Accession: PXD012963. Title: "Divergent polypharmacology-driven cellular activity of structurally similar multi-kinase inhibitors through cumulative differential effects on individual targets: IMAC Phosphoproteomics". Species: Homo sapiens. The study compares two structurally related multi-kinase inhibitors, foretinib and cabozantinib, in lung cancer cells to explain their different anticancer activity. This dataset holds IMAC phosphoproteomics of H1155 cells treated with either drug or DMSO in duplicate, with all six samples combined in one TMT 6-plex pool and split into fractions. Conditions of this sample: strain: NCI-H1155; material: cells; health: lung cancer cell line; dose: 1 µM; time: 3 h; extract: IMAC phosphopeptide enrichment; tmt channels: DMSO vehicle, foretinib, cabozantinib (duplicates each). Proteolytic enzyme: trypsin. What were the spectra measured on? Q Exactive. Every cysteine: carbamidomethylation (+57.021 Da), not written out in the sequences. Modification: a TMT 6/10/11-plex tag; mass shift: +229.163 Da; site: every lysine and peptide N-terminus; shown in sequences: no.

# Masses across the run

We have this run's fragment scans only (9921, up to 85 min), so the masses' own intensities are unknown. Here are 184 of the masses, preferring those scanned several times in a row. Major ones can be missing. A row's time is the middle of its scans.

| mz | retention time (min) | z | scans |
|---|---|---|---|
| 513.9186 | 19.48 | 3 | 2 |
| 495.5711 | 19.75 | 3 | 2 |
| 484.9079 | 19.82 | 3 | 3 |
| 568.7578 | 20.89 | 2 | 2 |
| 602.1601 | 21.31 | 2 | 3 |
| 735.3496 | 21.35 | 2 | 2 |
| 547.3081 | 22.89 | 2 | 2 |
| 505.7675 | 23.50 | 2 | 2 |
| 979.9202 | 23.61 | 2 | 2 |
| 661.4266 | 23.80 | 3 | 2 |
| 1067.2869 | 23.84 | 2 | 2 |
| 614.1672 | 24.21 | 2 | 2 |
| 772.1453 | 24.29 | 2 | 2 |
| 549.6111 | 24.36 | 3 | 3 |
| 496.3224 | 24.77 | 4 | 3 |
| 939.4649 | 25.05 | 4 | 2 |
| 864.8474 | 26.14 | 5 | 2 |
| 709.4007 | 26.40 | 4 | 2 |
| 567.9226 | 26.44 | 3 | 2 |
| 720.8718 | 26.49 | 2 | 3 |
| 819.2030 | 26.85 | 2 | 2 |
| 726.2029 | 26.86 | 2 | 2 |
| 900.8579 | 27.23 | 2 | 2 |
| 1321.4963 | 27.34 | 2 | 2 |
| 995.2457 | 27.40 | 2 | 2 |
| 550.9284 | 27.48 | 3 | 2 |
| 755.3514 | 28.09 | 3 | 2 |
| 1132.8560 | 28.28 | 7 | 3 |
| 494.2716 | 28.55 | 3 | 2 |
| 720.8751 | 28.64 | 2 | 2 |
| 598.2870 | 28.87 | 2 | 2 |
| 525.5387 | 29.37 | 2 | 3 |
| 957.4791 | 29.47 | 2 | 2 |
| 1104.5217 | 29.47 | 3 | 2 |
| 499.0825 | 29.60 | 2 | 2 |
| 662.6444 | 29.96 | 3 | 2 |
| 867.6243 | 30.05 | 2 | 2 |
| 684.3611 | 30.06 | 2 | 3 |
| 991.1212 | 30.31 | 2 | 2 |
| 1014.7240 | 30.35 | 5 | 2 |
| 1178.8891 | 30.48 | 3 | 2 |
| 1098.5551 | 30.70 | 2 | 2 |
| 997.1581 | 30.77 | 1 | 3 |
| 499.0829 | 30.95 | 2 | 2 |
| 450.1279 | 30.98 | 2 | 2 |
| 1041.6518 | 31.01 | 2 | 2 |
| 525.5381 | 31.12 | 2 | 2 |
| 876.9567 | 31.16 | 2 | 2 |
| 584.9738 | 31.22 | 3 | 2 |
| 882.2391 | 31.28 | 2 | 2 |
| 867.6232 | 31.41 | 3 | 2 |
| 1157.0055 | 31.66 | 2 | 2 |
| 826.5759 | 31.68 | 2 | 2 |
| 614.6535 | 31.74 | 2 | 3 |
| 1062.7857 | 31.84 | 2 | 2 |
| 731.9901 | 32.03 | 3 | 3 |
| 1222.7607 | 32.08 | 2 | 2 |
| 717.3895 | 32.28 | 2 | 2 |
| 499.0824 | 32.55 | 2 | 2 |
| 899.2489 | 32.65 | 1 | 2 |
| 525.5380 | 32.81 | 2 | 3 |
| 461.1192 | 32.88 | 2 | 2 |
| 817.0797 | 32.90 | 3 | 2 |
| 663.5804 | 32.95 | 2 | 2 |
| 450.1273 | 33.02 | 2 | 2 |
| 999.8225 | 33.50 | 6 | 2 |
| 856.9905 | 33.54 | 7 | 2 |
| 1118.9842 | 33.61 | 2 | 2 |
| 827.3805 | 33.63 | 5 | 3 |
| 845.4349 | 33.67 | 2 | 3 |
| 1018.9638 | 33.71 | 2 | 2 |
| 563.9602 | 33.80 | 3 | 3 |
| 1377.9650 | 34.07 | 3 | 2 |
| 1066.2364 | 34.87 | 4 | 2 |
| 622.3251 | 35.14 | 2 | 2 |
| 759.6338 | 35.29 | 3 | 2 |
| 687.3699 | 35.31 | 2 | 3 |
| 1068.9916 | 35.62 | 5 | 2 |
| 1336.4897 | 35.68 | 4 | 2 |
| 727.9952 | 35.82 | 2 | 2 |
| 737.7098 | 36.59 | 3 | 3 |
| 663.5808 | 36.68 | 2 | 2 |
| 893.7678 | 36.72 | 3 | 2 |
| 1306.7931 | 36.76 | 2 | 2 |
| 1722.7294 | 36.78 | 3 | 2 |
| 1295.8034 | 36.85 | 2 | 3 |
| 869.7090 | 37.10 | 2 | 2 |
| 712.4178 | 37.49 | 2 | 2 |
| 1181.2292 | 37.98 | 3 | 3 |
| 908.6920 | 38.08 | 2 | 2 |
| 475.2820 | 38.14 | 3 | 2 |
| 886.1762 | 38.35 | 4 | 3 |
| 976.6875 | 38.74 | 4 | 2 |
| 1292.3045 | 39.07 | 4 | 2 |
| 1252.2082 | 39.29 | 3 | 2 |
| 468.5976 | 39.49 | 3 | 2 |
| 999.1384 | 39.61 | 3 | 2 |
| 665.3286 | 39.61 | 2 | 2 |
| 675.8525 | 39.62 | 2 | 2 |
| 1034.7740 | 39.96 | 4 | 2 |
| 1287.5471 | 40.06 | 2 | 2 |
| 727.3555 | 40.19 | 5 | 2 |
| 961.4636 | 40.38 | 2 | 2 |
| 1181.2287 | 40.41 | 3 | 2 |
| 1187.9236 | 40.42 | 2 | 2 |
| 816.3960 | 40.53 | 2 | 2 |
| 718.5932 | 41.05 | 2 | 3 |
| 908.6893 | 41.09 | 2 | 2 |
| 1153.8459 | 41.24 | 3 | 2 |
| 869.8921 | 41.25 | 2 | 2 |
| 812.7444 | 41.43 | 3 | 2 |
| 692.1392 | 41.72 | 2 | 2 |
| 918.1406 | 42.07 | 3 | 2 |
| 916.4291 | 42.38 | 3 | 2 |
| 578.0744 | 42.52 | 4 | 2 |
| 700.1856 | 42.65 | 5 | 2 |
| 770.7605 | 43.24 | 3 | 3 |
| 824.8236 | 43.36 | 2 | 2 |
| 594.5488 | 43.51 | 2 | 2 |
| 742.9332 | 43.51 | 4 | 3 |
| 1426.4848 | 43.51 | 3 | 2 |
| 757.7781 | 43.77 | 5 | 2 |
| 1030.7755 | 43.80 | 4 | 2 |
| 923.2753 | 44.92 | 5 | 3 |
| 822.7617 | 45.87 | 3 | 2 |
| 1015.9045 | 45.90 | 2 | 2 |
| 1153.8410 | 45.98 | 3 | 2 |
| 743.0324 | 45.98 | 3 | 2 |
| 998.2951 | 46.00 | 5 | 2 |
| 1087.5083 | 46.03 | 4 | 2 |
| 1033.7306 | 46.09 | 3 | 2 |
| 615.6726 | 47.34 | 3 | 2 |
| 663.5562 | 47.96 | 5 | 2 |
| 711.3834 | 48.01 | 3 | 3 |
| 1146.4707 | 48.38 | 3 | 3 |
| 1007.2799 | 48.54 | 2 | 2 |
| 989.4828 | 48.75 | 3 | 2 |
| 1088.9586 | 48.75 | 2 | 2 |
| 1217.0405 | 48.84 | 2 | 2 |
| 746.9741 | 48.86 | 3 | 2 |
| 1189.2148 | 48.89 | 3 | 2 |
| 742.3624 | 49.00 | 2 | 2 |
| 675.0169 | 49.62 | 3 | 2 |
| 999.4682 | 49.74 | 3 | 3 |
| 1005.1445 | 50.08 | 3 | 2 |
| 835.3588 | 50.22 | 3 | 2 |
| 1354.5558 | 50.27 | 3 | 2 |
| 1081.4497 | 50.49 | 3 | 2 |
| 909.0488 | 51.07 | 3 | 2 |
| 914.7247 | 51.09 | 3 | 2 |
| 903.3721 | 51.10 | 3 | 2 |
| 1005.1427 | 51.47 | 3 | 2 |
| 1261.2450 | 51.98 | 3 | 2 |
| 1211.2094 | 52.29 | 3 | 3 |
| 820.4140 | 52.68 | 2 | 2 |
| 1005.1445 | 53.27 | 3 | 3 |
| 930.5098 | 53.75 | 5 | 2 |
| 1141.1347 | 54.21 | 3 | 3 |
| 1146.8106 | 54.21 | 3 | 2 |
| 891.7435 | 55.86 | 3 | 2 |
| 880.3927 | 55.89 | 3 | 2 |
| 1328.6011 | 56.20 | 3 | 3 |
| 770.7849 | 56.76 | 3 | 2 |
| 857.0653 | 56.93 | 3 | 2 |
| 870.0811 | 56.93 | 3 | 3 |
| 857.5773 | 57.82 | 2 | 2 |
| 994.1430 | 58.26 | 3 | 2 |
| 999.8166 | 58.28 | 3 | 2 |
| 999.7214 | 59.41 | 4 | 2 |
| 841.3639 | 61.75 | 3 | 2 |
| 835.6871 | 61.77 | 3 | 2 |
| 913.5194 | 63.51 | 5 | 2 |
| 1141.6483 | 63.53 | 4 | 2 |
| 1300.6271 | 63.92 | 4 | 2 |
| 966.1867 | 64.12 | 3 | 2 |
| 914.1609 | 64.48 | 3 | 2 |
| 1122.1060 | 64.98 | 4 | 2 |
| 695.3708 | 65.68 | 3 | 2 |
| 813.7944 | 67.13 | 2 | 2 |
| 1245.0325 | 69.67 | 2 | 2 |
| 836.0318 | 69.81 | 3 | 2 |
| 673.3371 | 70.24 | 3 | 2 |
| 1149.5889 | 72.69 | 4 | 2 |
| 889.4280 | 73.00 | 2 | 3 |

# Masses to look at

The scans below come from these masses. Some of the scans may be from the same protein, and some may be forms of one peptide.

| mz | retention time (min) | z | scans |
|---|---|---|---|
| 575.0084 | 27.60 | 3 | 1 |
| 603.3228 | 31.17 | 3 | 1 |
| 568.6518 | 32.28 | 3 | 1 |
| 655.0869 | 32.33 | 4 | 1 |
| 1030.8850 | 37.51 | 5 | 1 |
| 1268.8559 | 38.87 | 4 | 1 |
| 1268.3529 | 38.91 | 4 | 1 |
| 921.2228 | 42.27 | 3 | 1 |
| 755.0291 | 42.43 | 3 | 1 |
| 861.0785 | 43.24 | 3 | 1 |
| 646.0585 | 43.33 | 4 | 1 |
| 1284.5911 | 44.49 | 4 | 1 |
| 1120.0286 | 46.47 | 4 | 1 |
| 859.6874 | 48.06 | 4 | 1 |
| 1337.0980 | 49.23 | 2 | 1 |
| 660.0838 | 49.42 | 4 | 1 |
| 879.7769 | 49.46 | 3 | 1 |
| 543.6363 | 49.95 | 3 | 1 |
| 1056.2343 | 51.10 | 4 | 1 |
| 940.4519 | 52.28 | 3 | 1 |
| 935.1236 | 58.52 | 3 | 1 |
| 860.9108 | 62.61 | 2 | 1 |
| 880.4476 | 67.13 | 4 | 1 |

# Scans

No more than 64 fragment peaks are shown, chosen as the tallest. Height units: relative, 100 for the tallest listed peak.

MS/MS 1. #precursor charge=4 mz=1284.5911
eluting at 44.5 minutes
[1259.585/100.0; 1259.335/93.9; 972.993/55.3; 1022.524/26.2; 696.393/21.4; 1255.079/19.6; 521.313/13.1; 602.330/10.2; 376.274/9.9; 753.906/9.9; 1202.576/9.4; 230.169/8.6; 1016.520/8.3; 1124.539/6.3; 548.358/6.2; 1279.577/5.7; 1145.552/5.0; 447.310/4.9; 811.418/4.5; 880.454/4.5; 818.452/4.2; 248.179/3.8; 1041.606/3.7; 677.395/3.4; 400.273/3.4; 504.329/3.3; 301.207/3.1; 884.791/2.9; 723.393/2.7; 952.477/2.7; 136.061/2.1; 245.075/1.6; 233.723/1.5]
Putative IDs:
1. AVSDWIDEQEKGSSEQAES[Phospho]DNMDVPPEDDSKEGAGEQK at M+2: 35%
2. AVSDWIDEQEKGSS[Phospho]EQAESDNMDVPPEDDSKEGAGEQK at M+2: 20%
3. AVSDWIDEQEKGS[Phospho]SEQAESDNMDVPPEDDSKEGAGEQK at M+2: 15%
4. AVSDWIDEQEKGSSEQAES[Phospho]DN[Deamidated]MDVPPEDDSKEGAGEQK at M+1: 10%
Source protein: Interleukin enhancer-binding factor 3 (ILF3, Q12906)
Assignments for the leading candidate:
230.169: intact tag
245.075: internal-DE
301.207: b1
376.274: y1
400.273: b2
504.329: y2
602.330: b4
696.393: y9(2+)
753.906: y10(2+)
811.418: y11(2+)
818.452: y6
880.454: b11(2+)
952.477: b13(2+)
972.993: y14(2+)
1016.520: b7
1022.524: y15(2+)
1124.539: b16(2+)
1145.552: b8
1202.576: y18(2+)
1259.585: prec-H3PO4(4+)
1279.577: prec-H2O(4+)

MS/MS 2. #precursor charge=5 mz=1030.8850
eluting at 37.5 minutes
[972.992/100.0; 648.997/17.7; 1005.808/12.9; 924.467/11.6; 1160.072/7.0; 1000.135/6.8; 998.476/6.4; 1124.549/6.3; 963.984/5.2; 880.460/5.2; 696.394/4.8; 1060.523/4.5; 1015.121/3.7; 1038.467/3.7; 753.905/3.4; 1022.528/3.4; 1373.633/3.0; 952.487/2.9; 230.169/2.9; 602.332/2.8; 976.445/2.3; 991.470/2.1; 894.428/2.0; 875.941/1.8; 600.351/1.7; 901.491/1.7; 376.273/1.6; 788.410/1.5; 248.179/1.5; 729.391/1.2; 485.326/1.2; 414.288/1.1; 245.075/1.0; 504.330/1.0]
Putative IDs:
1. AVSDWIDEQEKGSSEQAES[Phospho]DNM[Oxidation]DVPPEDDSKEGAGEQK at M+1: 85%
2. AVSDWIDEQEKGSSEQAES[Phospho]DN[Deamidated]M[Oxidation]DVPPEDDSKEGAGEQK: 5%
Deamidation and a 13C precursor both add about 1 Da.
Source protein: Interleukin enhancer-binding factor 3 (ILF3, Q12906)
Assignments for the leading candidate:
230.169: intact tag
245.075: internal-DE
376.273: y1
504.330: y2
602.332: b4
648.997: y14(3+)
696.394: y9(2+)
753.905: y10(2+)
788.410: b5
875.941: y12(2+)
880.460: b11(2+)
901.491: b6
924.467: y13(2+)
952.487: b13(2+)
963.984: y14-H2O(2+)
972.992: y14(2+)
1022.528: y15(2+)
1060.523: b15(2+)
1124.549: b16(2+)
1160.072: b17(2+)
1373.633: b21-H3PO4(2+)

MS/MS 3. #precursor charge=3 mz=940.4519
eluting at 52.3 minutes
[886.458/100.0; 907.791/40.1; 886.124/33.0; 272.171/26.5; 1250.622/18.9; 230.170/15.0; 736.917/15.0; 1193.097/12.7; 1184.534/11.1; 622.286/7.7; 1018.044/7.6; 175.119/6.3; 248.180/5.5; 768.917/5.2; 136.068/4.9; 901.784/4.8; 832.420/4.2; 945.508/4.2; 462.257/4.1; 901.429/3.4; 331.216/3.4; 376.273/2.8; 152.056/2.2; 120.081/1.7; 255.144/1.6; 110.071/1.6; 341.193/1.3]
Putative IDs:
1. TMCPLLSM[Oxidation]KPGEYSYFS[Phospho]PR at M+1: 90%
2. TMCPLLSM[Oxidation]KPGEYS[Phospho]YFSPR at M+1: 5%
Too few site-determining ions to place the modification firmly.
Source protein: Condensin complex subunit 2 (NCAPH, Q15003)
Assignments for the leading candidate:
120.081: immonium F
175.119: y1
230.170: intact tag
255.144: y2-NH3
272.171: y2
331.216: b1
341.193: y3-H3PO4
462.257: b2
622.286: b3
768.917: b9(2+)
832.420: b5
945.508: b6
1184.534: y10-H3PO4

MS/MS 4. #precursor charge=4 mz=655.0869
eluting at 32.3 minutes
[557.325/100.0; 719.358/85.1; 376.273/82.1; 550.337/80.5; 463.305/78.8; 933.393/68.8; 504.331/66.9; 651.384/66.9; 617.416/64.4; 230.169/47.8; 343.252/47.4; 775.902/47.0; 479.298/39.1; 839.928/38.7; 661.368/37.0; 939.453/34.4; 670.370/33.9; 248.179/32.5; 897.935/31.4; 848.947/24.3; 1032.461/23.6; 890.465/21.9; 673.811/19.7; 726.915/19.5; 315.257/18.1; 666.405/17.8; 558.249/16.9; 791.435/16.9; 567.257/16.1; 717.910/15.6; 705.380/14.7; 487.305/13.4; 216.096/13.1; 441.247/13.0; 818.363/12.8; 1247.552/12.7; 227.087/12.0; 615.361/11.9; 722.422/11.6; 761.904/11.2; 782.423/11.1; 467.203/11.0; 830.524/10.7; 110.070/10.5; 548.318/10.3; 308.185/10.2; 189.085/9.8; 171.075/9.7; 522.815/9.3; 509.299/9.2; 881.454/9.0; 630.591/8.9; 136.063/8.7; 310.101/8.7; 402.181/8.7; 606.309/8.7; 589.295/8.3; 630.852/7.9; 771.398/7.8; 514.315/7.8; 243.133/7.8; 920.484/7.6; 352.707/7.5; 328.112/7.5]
Putative IDs:
1. IPCKSS[Phospho]PELEDTATSSK: 95%
Source protein: Proliferation marker protein Ki-67 (MKI67, P46013)
Assignments:
171.075: internal-TS-H2O
189.085: internal-TS
230.169: intact tag
243.133: internal-EL
315.257: a1
343.252: b1
352.707: y5-H2O(2+)
376.273: y1
463.305: y2
479.298: b4(2+)
522.815: b5(2+)
550.337: y3
557.325: b6-H3PO4(2+)
606.309: b6(2+)
630.591: prec-H3PO4(4+)
651.384: y4
670.370: b8-H3PO4(2+)
719.358: b8(2+)
722.422: y5
726.915: b9-H3PO4(2+)
775.902: b9(2+)
791.435: b10-H3PO4(2+)
848.947: b11-H3PO4(2+)
897.935: b11(2+)
920.484: y7-H2O
939.453: b12-H2O(2+)

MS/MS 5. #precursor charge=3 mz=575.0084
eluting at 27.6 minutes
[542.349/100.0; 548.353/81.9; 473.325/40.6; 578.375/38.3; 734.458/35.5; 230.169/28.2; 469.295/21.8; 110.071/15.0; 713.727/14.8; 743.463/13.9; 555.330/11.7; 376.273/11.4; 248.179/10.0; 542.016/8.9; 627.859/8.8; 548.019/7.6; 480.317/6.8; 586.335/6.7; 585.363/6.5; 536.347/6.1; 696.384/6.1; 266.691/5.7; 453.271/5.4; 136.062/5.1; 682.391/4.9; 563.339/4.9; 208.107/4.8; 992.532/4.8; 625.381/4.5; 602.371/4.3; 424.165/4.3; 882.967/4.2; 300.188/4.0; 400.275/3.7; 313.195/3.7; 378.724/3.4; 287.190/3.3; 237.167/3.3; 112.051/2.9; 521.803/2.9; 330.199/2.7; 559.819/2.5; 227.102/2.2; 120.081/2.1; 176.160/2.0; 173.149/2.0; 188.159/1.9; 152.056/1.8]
Putative IDs:
1. GLS[Phospho]PVKEPK at M+1: 99%
Source protein: Nuclear protein MDM1 (MDM1, Q8TC05)
Assignments:
230.169: intact tag
237.167: y2(2+)
287.190: b1
376.273: y1
400.275: b2
469.295: b3-H3PO4
473.325: y2
480.317: y4(2+)
542.016: prec-H3PO4(3+)
542.349: prec-H3PO4(3+) M+1
578.375: y6(2+)
602.371: y3

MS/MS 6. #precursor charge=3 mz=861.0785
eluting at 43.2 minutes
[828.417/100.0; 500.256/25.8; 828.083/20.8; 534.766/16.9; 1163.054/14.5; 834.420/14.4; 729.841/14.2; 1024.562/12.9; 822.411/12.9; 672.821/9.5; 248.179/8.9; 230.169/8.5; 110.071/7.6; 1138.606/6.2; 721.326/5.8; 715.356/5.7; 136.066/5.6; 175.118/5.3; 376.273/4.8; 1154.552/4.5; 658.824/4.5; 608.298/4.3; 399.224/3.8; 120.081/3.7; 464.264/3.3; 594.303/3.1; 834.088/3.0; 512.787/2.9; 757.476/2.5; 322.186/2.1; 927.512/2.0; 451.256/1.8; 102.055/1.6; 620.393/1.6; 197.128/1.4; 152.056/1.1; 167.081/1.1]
Putative IDs:
1. FTYRSDS[Phospho]FENPVLQQHFR at M+1: 95%
Source protein: X-ray repair cross-complementing protein 6 (XRCC6, P12956)
Assignments:
102.055: immonium E
110.071: immonium H
120.081: immonium F
175.118: y1
197.128: internal-PV
230.169: intact tag
322.186: y2
399.224: b4(2+)
464.264: y7(2+)
500.256: b6(2+)
512.787: y8(2+)
534.766: b7-H3PO4(2+)
608.298: b8-H3PO4(2+)
672.821: b9-H3PO4(2+)
715.356: y5
729.841: b10-H3PO4(2+)
828.083: prec-H3PO4(3+)
828.417: prec-H3PO4(3+) M+1
927.512: y7
1024.562: y8
1138.606: y9

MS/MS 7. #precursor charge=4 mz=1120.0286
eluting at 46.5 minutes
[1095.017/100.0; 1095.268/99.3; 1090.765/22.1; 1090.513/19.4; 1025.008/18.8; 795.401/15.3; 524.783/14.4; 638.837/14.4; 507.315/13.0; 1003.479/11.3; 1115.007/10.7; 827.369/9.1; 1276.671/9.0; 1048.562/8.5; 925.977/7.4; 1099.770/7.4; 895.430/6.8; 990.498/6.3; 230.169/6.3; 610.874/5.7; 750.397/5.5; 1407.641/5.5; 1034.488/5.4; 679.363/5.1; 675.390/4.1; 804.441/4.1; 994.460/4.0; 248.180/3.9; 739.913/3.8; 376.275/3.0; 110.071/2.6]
Putative IDs:
1. REFITGDVEPTDAESEWHS[Phospho]ENEEEEKLAGDMK at M+2: 85%
2. REFITGDVEPTDAES[Phospho]EWHSENEEEEKLAGDMK at M+2: 10%
Too few site-determining ions to place the modification firmly.
Source protein: Nucleosome assembly protein 1-like 4 (NAP1L4, Q99733)
Assignments for the leading candidate:
110.071: immonium H
230.169: intact tag
376.275: y1
507.315: y2
524.783: b7(2+)
610.874: y7(2+)
638.837: b9(2+)
675.390: y8(2+)
679.363: y4
739.913: y9(2+)
750.397: y5
795.401: b12(2+)
804.441: y10(2+)
895.430: b14(2+)
925.977: y12(2+)
990.498: y13(2+)
994.460: b16-H2O(2+)
1003.479: b16(2+)
1025.008: y14-H3PO4(2+)
1048.562: b7
1095.017: prec-H3PO4(4+)
1095.268: prec-H3PO4(4+) M+1
1115.007: prec-H2O(4+)
1276.671: b9

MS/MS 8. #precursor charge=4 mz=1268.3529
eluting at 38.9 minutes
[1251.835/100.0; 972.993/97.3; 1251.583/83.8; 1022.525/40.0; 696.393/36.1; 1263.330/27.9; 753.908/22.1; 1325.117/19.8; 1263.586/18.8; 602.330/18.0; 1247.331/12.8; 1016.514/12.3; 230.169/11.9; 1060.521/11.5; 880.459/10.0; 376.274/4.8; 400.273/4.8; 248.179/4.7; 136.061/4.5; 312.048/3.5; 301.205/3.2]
Putative IDs:
1. AVSDWIDEQEKGSSEQAESDNM[Oxidation]DVPPEDDSKEGAGEQK at M+1: 55%
2. AVSDWIDEQEKGSSEQAESDN[Deamidated]M[Oxidation]DVPPEDDSKEGAGEQK: 25%
3. AVSDWIDEQEKGSSEQ[Deamidated]AESDNM[Oxidation]DVPPEDDSKEGAGEQK: 5%
Deamidation and a 13C precursor both add about 1 Da.
Source protein: Interleukin enhancer-binding factor 3 (ILF3, Q12906)
Assignments for the leading candidate:
230.169: intact tag
301.205: b1
376.274: y1
400.273: b2
602.330: b4
696.393: y9(2+)
753.908: y10(2+)
880.459: b11(2+)
972.993: y14(2+)
1016.514: b7
1022.525: y15(2+)
1060.521: b15(2+)
1263.586: prec-H2O(4+)

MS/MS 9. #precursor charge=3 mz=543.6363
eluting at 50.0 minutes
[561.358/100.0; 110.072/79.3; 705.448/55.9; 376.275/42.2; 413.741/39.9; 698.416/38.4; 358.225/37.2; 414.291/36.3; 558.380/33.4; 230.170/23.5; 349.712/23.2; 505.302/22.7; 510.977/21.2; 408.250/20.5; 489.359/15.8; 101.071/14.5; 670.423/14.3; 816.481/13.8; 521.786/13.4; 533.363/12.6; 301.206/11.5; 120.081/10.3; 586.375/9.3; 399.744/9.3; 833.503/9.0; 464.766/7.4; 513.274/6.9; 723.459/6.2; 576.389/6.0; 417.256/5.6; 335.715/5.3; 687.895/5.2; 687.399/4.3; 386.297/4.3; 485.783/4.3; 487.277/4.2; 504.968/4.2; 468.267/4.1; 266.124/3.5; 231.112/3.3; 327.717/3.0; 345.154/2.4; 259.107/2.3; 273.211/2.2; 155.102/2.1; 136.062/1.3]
Putative IDs:
1. ALFHQFS[Phospho]LK: 99%
Source protein: Rap guanine nucleotide exchange factor 5 (RAPGEF5, Q92565)
Assignments:
101.071: immonium Q
110.072: immonium H
120.081: immonium F
230.170: intact tag
266.124: internal-HQ
273.211: a1
301.206: b1
349.712: b4(2+)
376.275: y1
386.297: a2
413.741: b5(2+)
414.291: b2
417.256: y5-H3PO4(2+)
485.783: y6-H3PO4(2+)
487.277: b6(2+)
489.359: y2
510.977: prec-H3PO4(3+)
521.786: b7-H3PO4(2+)
533.363: a3
558.380: y3-H3PO4
561.358: b3
670.423: a4
698.416: b4
705.448: y4-H3PO4
833.503: y5-H3PO4

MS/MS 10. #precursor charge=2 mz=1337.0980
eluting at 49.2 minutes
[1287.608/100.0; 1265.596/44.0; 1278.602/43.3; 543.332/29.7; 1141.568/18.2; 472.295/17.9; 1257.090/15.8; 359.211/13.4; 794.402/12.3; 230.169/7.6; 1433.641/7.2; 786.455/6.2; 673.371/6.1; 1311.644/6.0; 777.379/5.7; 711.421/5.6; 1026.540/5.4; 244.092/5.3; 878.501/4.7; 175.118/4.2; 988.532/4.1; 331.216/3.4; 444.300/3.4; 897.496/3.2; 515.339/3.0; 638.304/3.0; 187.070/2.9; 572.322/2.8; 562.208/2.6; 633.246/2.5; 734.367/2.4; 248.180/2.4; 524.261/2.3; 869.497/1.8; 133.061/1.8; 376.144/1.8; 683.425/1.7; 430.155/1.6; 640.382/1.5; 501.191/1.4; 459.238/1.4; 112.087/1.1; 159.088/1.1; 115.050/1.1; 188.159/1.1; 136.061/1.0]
Putative IDs:
1. ELAPAWEDTS[Phospho]PEQDNRYWR at M+1: 90%
2. ELAPAWEDT[Phospho]SPEQDNRYWR at M+1: 10%
Too few site-determining ions to place the modification firmly.
Source protein: Microtubule-associated protein 1A (MAP1A, P78559)
Assignments for the leading candidate:
112.087: immonium R-NH3
175.118: y1
230.169: intact tag
244.092: internal-QD
331.216: a1
359.211: b1
444.300: a2
472.295: b2
515.339: a3
524.261: y3
543.332: b3
640.382: b4
683.425: a5
711.421: b5
777.379: y5-NH3
794.402: y5
897.496: b6
1026.540: b7
1141.568: b8
1287.608: prec-H3PO4(2+)
1311.644: b10-H3PO4
1433.641: y11-H3PO4

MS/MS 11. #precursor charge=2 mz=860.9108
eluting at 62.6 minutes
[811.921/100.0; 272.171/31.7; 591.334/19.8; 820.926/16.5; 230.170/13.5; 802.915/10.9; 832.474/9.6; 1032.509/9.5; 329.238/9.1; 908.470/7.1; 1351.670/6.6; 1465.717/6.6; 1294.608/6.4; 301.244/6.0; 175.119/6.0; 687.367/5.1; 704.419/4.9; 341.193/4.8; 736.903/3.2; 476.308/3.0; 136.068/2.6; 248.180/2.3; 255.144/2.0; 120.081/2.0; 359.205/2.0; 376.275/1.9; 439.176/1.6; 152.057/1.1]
Putative IDs:
1. VFDLQFSTDS[Phospho]PR: 90%
2. VFDLQFS[Phospho]TDSPR: 5%
Too few site-determining ions to place the modification firmly.
Source protein: Condensin complex subunit 2 (NCAPH, Q15003)
Assignments for the leading candidate:
120.081: immonium F
175.119: y1
230.170: intact tag
255.144: y2-NH3
272.171: y2
301.244: a1
329.238: b1
341.193: y3-H3PO4
476.308: b2
591.334: b3
704.419: b4
811.921: prec-H3PO4(2+)
832.474: b5
1032.509: y9-H3PO4
1294.608: y11-H3PO4
1351.670: b10-H3PO4

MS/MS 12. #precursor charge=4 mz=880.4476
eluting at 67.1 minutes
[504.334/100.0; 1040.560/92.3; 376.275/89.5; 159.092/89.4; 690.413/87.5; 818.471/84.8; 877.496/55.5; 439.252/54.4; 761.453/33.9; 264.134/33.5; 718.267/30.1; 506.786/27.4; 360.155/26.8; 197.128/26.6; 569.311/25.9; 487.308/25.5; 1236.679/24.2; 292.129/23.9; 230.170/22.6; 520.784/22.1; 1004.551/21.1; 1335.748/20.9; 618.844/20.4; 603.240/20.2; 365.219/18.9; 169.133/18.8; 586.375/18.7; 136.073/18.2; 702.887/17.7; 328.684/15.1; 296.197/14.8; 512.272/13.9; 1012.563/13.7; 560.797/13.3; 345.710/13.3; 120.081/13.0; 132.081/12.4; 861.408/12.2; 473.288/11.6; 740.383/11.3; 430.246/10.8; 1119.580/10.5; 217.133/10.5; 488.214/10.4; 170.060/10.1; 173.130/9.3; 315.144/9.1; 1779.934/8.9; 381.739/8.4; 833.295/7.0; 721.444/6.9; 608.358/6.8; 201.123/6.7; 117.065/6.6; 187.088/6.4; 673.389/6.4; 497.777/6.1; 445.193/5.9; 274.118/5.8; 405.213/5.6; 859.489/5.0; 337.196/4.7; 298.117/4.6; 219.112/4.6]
Putative IDs:
1. IKDY[Phospho]PVVSIEDPFDQDDWGAWQK: 65%
2. IKDYPVVS[Phospho]IEDPFDQDDWGAWQK: 20%
Too few site-determining ions to place the modification firmly.
Source protein: Alpha-enolase (ENO1, P06733)
Assignments for the leading candidate:
120.081: immonium F
136.073: immonium Y
159.092: immonium W
169.133: internal-PV-CO
173.130: internal-SI-CO
197.128: internal-PV
201.123: internal-SI
230.170: intact tag
296.197: internal-PVV
315.144: internal-WQ
337.196: y3-NH3(2+)
345.710: y3(2+)
360.155: internal-DPF
376.275: y1
445.193: internal-SIED
473.288: internal-KD
487.308: y2-NH3
488.214: internal-PFDQ
504.334: y2
520.784: b4-H2O(2+)
569.311: b5-H2O(2+)
603.240: internal-PFDQD
618.844: b6-H2O(2+)
673.389: y3-NH3
690.413: y3
718.267: internal-PFDQDD
761.453: y4
818.471: y5
861.408: y12(2+)
1004.551: y6
1040.560: b4-H2O
1119.580: y7
1236.679: b6-H2O
1335.748: b7-H2O
1779.934: b11-H2O

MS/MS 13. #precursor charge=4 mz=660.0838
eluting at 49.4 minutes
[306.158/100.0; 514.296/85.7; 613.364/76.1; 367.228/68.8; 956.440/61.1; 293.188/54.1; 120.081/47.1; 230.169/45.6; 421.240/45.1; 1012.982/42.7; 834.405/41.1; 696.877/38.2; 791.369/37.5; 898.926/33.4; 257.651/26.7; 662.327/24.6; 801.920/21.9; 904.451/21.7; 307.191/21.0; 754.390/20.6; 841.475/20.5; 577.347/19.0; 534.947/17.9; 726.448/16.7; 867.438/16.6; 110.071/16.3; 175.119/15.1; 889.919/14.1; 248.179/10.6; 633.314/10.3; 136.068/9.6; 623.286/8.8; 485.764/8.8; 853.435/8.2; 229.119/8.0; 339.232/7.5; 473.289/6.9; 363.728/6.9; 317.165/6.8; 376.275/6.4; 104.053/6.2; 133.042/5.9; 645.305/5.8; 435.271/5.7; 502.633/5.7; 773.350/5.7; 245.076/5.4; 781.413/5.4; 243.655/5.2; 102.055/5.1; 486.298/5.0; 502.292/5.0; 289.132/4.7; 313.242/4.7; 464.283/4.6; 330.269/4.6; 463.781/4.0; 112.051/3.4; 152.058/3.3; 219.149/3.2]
Putative IDs:
1. HFVLDECDKMLEQLDMR: 99%
Source protein: ATP-dependent RNA helicase DDX39A (DDX39A, O00148)
Assignments:
102.055: immonium E
104.053: immonium M
110.071: immonium H
120.081: immonium F
133.042: immonium C(cam)
175.119: y1
229.119: internal-LD
230.169: intact tag
245.076: internal-DE
257.651: b2(2+)
289.132: y2-NH3
306.158: y2
339.232: a1
363.728: b4(2+)
367.228: b1
421.240: b5(2+)
473.289: internal-DK
485.764: b6(2+)
486.298: a2
514.296: b2
534.947: b9(3+)
613.364: b3
623.286: b8(2+)
645.305: y5-NH3
662.327: y5
696.877: y9(2+)
726.448: b4
754.390: y10(2+)
791.369: y6
801.920: b9(2+)
834.405: y11(2+)
841.475: b5
867.438: b10(2+)
889.919: y12-H2O(2+)
898.926: y12(2+)
904.451: y7
956.440: y13(2+)
1012.982: y14(2+)

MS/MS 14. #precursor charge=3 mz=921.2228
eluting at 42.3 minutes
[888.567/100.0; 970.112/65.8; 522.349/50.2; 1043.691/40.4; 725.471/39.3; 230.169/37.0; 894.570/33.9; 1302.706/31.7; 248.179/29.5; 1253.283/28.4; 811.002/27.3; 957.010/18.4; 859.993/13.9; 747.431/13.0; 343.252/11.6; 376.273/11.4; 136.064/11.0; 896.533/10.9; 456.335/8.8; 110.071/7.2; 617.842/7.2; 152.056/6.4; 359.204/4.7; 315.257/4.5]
Putative IDs:
1. IISVT[Phospho]PVKNIDPVKNK: 80%
2. IIS[Phospho]VTPVKNIDPVKNK: 10%
Too few site-determining ions to place the modification firmly.
Source protein: Sister chromatid cohesion protein PDS5 homolog A (PDS5A, Q29RF7)
Assignments for the leading candidate:
230.169: intact tag
315.257: a1
343.252: b1
376.273: y1
456.335: b2
522.349: y5(2+)
725.471: b5-H3PO4
811.002: b11-H3PO4(2+)
859.993: b11(2+)
888.567: prec-H3PO4(3+)
896.533: internal-PVKNID
970.112: y11(2+)
1043.691: y5

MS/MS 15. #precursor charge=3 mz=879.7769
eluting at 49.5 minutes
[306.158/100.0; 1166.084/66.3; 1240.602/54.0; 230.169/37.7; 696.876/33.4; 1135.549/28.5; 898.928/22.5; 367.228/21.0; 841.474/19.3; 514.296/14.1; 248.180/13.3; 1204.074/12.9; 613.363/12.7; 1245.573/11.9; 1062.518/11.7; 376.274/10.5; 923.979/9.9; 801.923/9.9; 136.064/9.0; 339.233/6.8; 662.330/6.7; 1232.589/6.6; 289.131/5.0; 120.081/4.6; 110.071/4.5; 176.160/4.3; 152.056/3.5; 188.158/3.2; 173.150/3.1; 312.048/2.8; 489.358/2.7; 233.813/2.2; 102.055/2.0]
Same neutral mass as scan 13, at another charge and at about the same time. Recurring here: that scan's b2, b3, b5, b9(2+), y2, y5, y9(2+) and y12(2+).
Putative IDs:
1. HFVLDECDKMLEQLDMR: 99%
Source protein: ATP-dependent RNA helicase DDX39A (DDX39A, O00148)
Assignments:
102.055: immonium E
110.071: immonium H
120.081: immonium F
230.169: intact tag
289.131: y2-NH3
306.158: y2
339.233: a1
367.228: b1
514.296: b2
613.363: b3
662.330: y5
696.876: y9(2+)
801.923: b9(2+)
841.474: b5
898.928: y12(2+)
923.979: b11(2+)
1062.518: y15(2+)
1245.573: b8

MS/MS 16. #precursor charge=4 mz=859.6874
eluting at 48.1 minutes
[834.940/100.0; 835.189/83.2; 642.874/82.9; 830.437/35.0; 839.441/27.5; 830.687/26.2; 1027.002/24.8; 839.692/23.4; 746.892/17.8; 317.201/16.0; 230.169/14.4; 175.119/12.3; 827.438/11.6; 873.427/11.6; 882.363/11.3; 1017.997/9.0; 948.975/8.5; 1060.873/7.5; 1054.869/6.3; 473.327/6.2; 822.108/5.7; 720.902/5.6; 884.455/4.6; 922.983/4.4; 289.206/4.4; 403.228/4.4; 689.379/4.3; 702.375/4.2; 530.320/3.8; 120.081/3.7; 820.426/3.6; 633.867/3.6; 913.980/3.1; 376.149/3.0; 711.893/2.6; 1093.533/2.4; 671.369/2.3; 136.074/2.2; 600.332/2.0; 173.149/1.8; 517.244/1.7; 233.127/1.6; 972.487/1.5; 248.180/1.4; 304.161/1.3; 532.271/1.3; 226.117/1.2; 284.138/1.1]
Putative IDs:
1. SPWASDFKDFQESS[Phospho]PQKGLEVER at M+1: 85%
2. SPWASDFKDFQES[Phospho]SPQKGLEVER at M+1: 10%
Too few site-determining ions to place the modification firmly.
Source protein: Microtubule-associated protein 1A (MAP1A, P78559)
Assignments for the leading candidate:
120.081: immonium F
175.119: y1
226.117: internal-PQ
230.169: intact tag
284.138: internal-PW
289.206: a1
304.161: y2
317.201: b1
403.228: y3
530.320: y7(2+)
532.271: y4
600.332: b3
633.867: y9-H2O(2+)
642.874: y9(2+)
671.369: b4
689.379: b8(2+)
702.375: y6
720.902: y11-H3PO4(2+)
746.892: b9(2+)
820.426: b10(2+)
834.940: prec-H3PO4(4+)
835.189: prec-H3PO4(4+) M+1
873.427: b6
884.455: b11(2+)
922.983: y14-H3PO4(2+)
948.975: b12(2+)
1027.002: b14-H3PO4(2+)

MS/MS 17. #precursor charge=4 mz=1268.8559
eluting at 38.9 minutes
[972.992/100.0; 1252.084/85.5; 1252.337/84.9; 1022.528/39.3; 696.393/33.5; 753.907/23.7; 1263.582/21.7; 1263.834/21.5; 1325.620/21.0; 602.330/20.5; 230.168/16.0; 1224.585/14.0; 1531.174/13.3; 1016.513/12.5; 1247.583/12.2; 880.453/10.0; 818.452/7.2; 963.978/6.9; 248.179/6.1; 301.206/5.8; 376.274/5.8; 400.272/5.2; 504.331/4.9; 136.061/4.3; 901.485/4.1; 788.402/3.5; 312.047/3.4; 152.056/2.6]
Putative IDs:
1. AVSDWIDEQEKGSSEQAESDNM[Oxidation]DVPPEDDSKEGAGEQK at M+3: 70%
2. AVSDWIDEQEKGSSEQAESDN[Deamidated]M[Oxidation]DVPPEDDSKEGAGEQK at M+2: 20%
Deamidation and a 13C precursor both add about 1 Da.
Source protein: Interleukin enhancer-binding factor 3 (ILF3, Q12906)
Assignments for the leading candidate:
230.168: intact tag
301.206: b1
376.274: y1
400.272: b2
504.331: y2
602.330: b4
696.393: y9(2+)
753.907: y10(2+)
788.402: b5
818.452: y6
880.453: b11(2+)
901.485: b6
963.978: y14-H2O(2+)
972.992: y14(2+)
1016.513: b7
1022.528: y15(2+)
1224.585: b18(2+)
1263.582: prec-H2O(4+)
1263.834: prec-NH3(4+)
1325.620: b20(2+)
1531.174: y24-H2O(2+)

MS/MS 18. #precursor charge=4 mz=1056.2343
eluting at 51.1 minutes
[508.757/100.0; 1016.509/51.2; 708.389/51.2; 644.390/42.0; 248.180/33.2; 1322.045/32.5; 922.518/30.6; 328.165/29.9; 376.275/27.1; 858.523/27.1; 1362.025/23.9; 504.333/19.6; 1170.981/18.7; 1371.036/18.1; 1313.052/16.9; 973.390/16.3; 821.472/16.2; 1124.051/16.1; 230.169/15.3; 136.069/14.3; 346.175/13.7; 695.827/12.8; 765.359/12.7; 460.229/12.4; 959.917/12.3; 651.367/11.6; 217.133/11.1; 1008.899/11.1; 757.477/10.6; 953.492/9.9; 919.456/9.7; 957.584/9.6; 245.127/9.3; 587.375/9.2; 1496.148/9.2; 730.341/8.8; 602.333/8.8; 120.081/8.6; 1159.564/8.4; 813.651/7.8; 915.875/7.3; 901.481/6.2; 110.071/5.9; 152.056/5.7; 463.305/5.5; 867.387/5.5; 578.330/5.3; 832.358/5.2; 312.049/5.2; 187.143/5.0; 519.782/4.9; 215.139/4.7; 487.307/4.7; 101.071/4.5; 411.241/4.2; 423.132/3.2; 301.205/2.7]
Putative IDs:
1. AVSDWIDEQEKGSS[Phospho]EQAESDNM[Oxidation]DVPPEDDSK at M+1: 30%
2. AVSDWIDEQEKGS[Phospho]SEQAESDNM[Oxidation]DVPPEDDSK at M+1: 30%
3. AVSDWIDEQEKGSSEQAES[Phospho]DNM[Oxidation]DVPPEDDSK at M+1: 25%
Too few site-determining ions to place the modification firmly.
Source protein: Interleukin enhancer-binding factor 3 (ILF3, Q12906)
Assignments for the leading candidate:
101.071: immonium Q
230.169: intact tag
301.205: b1
376.275: y1
460.229: y6(2+)
463.305: y2
487.307: b3
508.757: y7(2+)
578.330: y3
602.333: b4
901.481: b6
919.456: y6
1016.509: b7
1496.148: b22(2+)

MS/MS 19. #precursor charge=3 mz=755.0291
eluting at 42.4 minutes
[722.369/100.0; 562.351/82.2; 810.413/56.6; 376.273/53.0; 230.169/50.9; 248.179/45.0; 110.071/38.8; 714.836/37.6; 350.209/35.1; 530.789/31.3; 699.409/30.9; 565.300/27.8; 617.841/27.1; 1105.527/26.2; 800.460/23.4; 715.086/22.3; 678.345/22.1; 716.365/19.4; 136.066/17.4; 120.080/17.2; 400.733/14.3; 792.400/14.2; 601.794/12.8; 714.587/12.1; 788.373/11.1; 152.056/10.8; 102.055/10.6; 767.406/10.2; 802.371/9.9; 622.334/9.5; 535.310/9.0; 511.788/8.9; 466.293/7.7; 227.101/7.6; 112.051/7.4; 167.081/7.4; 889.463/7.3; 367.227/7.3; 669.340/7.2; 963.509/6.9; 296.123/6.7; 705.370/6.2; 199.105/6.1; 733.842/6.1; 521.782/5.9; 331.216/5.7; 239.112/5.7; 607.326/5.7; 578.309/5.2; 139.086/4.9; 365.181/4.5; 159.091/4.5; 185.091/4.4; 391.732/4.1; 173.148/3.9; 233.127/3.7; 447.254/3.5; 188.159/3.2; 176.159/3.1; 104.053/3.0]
Putative IDs:
1. TGFSTSPES[Phospho]PYTHWK: 99%
Source protein: Protein arginine N-methyltransferase 1 (PRMT1, Q99873)
Assignments:
102.055: immonium E
110.071: immonium H
120.080: immonium F
159.091: immonium W
167.081: internal-SP-H2O
185.091: internal-SP
199.105: internal-PE-CO
227.101: internal-PE
230.169: intact tag
239.112: internal-TH
331.216: b1
350.209: y3(2+)
376.273: y1
391.732: y4-H2O(2+)
400.733: y4(2+)
521.782: y6-H2O(2+)
530.789: y6(2+)
535.310: b3
562.351: y2
565.300: y7-H3PO4(2+)
622.334: b4
678.345: y9-H3PO4(2+)
699.409: y3
705.370: b5-H2O
722.369: prec-H3PO4(3+)
792.400: b6-H2O
800.460: y4
802.371: b13-H3PO4(2+)
810.413: b6
889.463: b7-H2O
963.509: y5
1105.527: b9-H3PO4

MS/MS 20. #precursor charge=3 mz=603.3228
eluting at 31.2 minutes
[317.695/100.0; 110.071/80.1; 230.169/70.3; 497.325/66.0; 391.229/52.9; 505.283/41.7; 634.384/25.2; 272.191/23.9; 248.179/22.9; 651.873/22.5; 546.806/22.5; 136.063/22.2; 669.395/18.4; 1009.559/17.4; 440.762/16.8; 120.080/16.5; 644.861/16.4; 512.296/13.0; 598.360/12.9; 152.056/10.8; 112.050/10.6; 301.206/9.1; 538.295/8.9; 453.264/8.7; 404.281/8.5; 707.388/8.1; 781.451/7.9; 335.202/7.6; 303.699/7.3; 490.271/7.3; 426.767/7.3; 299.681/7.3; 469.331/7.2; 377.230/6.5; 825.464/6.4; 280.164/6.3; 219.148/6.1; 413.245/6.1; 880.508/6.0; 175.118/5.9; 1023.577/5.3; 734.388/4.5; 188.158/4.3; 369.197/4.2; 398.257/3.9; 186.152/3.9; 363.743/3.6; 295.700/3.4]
Putative IDs:
1. VFGTFDLNYFSLR: 70%
Source protein: Guanine nucleotide exchange protein SMCR8 (SMCR8, Q8TEV9), if the peptide is right
Assignments:
120.080: immonium F
175.118: y1
230.169: intact tag
505.283: y4-NH3
634.384: b4
781.451: b5
1009.559: b7

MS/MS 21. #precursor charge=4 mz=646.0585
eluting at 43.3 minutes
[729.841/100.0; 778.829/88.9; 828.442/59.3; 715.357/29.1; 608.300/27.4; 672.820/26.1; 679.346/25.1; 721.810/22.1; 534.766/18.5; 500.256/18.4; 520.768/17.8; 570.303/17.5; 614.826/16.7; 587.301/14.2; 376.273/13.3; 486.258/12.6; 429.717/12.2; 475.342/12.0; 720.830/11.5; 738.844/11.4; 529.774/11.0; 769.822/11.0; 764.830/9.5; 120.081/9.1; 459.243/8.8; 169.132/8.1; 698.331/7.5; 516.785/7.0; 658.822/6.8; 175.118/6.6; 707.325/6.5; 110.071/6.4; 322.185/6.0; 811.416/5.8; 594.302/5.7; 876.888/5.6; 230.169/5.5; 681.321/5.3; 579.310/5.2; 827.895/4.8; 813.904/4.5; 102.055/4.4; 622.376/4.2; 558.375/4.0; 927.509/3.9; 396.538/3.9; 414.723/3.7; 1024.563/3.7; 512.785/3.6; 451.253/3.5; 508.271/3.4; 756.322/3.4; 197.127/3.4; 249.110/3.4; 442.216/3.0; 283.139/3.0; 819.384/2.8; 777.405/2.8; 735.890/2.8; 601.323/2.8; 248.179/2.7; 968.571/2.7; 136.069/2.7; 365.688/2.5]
Putative IDs:
1. FTYRSDS[Phospho]FENPVLQQHFR at M+1: 95%
Source protein: X-ray repair cross-complementing protein 6 (XRCC6, P12956)
Assignments:
102.055: immonium E
110.071: immonium H
120.081: immonium F
169.132: internal-PV-CO
175.118: y1
197.127: internal-PV
230.169: intact tag
322.185: y2
414.723: y6(2+)
442.216: y3-NH3
459.243: y3
500.256: b6(2+)
512.785: y8(2+)
534.766: b7-H3PO4(2+)
587.301: y4
608.300: b8-H3PO4(2+)
672.820: b9-H3PO4(2+)
698.331: y5-NH3
715.357: y5
721.810: b9(2+)
729.841: b10-H3PO4(2+)
769.822: b10-H2O(2+)
778.829: b10(2+)
811.416: y6-NH3
827.895: b12-H3PO4(2+)
828.442: y6
876.888: b12(2+)
927.509: y7
1024.563: y8

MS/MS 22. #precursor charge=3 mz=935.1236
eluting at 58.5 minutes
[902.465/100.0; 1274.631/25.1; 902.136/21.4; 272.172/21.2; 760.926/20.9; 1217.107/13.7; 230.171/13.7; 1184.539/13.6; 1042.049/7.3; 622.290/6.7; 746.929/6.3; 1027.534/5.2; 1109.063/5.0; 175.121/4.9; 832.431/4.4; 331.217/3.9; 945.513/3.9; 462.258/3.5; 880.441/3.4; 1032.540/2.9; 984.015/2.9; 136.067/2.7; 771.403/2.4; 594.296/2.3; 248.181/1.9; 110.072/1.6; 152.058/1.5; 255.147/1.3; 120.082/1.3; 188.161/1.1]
Putative IDs:
1. TMCPLLSMKPGEYSYFS[Phospho]PR at M+1: 98%
Source protein: Condensin complex subunit 2 (NCAPH, Q15003)
Assignments:
120.082: immonium F
175.121: y1
230.171: intact tag
255.147: y2-NH3
272.172: y2
331.217: b1
462.258: b2
594.296: a3
622.290: b3
760.926: b9(2+)
771.403: y11-H3PO4(2+)
832.431: b5
880.441: y13-H3PO4(2+)
902.136: prec-H3PO4(3+)
902.465: prec-H3PO4(3+) M+1
945.513: b6
984.015: b13(2+)
1027.534: b14(2+)
1032.540: b7
1042.049: y16-H3PO4(2+)
1109.063: b15(2+)
1184.539: y10-H3PO4
1217.107: b17-H3PO4(2+)

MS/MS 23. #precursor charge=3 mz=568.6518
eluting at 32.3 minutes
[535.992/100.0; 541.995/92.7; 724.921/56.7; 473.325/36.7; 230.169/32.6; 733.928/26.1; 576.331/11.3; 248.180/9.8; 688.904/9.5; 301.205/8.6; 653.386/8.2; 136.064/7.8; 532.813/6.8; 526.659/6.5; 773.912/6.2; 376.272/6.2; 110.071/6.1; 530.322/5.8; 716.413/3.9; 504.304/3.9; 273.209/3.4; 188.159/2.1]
Putative IDs:
1. AWYKGS[Phospho]PK: 98%
Source protein: Rho GTPase-activating protein 11A (ARHGAP11A, Q6P4F7)
Assignments:
230.169: intact tag
273.209: a1
301.205: b1
376.272: y1
473.325: y2
504.304: b4(2+)
532.813: b5(2+)
535.992: prec-H3PO4(3+)
653.386: y7-H3PO4(2+)

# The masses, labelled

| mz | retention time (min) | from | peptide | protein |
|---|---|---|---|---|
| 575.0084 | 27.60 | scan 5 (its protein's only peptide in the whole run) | GLS[Phospho]PVKEPK at M+1 | MDM1 (rests on one peptide) |
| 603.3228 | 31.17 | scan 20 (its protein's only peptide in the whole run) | VFGTFDLNYFSLR (uncertain) | SMCR8, if the peptide is right (rests on one peptide) |
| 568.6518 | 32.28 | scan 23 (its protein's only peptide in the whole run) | AWYKGS[Phospho]PK | ARHGAP11A (rests on one peptide) |
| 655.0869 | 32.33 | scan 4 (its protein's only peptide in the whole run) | IPCKSS[Phospho]PELEDTATSSK | MKI67 (rests on one peptide) |
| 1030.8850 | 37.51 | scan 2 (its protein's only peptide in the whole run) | AVSDWIDEQEKGSSEQAES[Phospho]DNM[Oxidation]DVPPEDDSKEGAGEQK at M+1 | ILF3 (rests on one peptide) |
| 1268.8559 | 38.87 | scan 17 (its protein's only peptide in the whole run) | AVSDWIDEQEKGSSEQAESDNM[Oxidation]DVPPEDDSKEGAGEQK at M+3 (uncertain) | ILF3 (rests on one peptide) |
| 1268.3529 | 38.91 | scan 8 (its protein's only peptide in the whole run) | AVSDWIDEQEKGSSEQAESDNM[Oxidation]DVPPEDDSKEGAGEQK at M+1 (uncertain) | ILF3 (rests on one peptide) |
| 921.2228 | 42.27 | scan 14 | IISVT[Phospho]PVKNIDPVKNK (site uncertain) | PDS5A |
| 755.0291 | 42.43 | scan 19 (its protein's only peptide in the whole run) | TGFSTSPES[Phospho]PYTHWK | PRMT1 (rests on one peptide) |
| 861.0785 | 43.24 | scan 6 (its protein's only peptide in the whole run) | FTYRSDS[Phospho]FENPVLQQHFR at M+1 | XRCC6 (rests on one peptide) |
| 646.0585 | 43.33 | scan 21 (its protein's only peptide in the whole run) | FTYRSDS[Phospho]FENPVLQQHFR at M+1 | XRCC6 (rests on one peptide) |
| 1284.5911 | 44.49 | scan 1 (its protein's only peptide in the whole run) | AVSDWIDEQEKGSSEQAES[Phospho]DNMDVPPEDDSKEGAGEQK at M+2 (modification uncertain) | ILF3 (rests on one peptide) |
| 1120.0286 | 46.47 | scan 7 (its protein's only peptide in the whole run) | REFITGDVEPTDAESEWHS[Phospho]ENEEEEKLAGDMK at M+2 (site uncertain) | NAP1L4 (rests on one peptide) |
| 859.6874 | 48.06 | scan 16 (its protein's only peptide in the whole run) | SPWASDFKDFQESS[Phospho]PQKGLEVER at M+1 (site uncertain) | MAP1A (rests on one peptide) |
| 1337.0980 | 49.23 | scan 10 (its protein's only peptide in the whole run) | ELAPAWEDTS[Phospho]PEQDNRYWR at M+1 (site uncertain) | MAP1A (rests on one peptide) |
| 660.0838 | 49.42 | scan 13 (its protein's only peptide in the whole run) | HFVLDECDKMLEQLDMR | DDX39A (rests on one peptide) |
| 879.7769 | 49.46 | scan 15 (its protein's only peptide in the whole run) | HFVLDECDKMLEQLDMR | DDX39A (rests on one peptide) |
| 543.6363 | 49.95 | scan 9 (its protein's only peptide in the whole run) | ALFHQFS[Phospho]LK | RAPGEF5 (rests on one peptide) |
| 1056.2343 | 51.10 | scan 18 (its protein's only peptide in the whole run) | AVSDWIDEQEKGSS[Phospho]EQAESDNM[Oxidation]DVPPEDDSK at M+1 (site uncertain) | ILF3 (rests on one peptide) |
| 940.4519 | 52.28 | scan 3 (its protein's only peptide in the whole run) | TMCPLLSM[Oxidation]KPGEYSYFS[Phospho]PR at M+1 (site uncertain) | NCAPH (rests on one peptide) |
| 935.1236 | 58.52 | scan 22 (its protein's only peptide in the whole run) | TMCPLLSMKPGEYSYFS[Phospho]PR at M+1 | NCAPH (rests on one peptide) |
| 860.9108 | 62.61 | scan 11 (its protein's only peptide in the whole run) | VFDLQFSTDS[Phospho]PR (site uncertain) | NCAPH (rests on one peptide) |
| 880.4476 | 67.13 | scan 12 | IKDY[Phospho]PVVSIEDPFDQDDWGAWQK (site uncertain) | ENO1 |

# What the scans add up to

- Scans 1, 2, 8, 17 and 18: 2 peptides of Interleukin enhancer-binding factor 3 (ILF3, Q12906). These scans cover residues 44-81 of its 894 residues.
- Scans 3, 11 and 22: 2 peptides of Condensin complex subunit 2 (NCAPH, Q15003). These scans cover residues 72-83 and 416-434 of its 741 residues.
- Scans 10 and 16: 2 peptides of Microtubule-associated protein 1A (MAP1A, P78559). These scans cover residues 1666-1684 and 1749-1771 of its 2803 residues.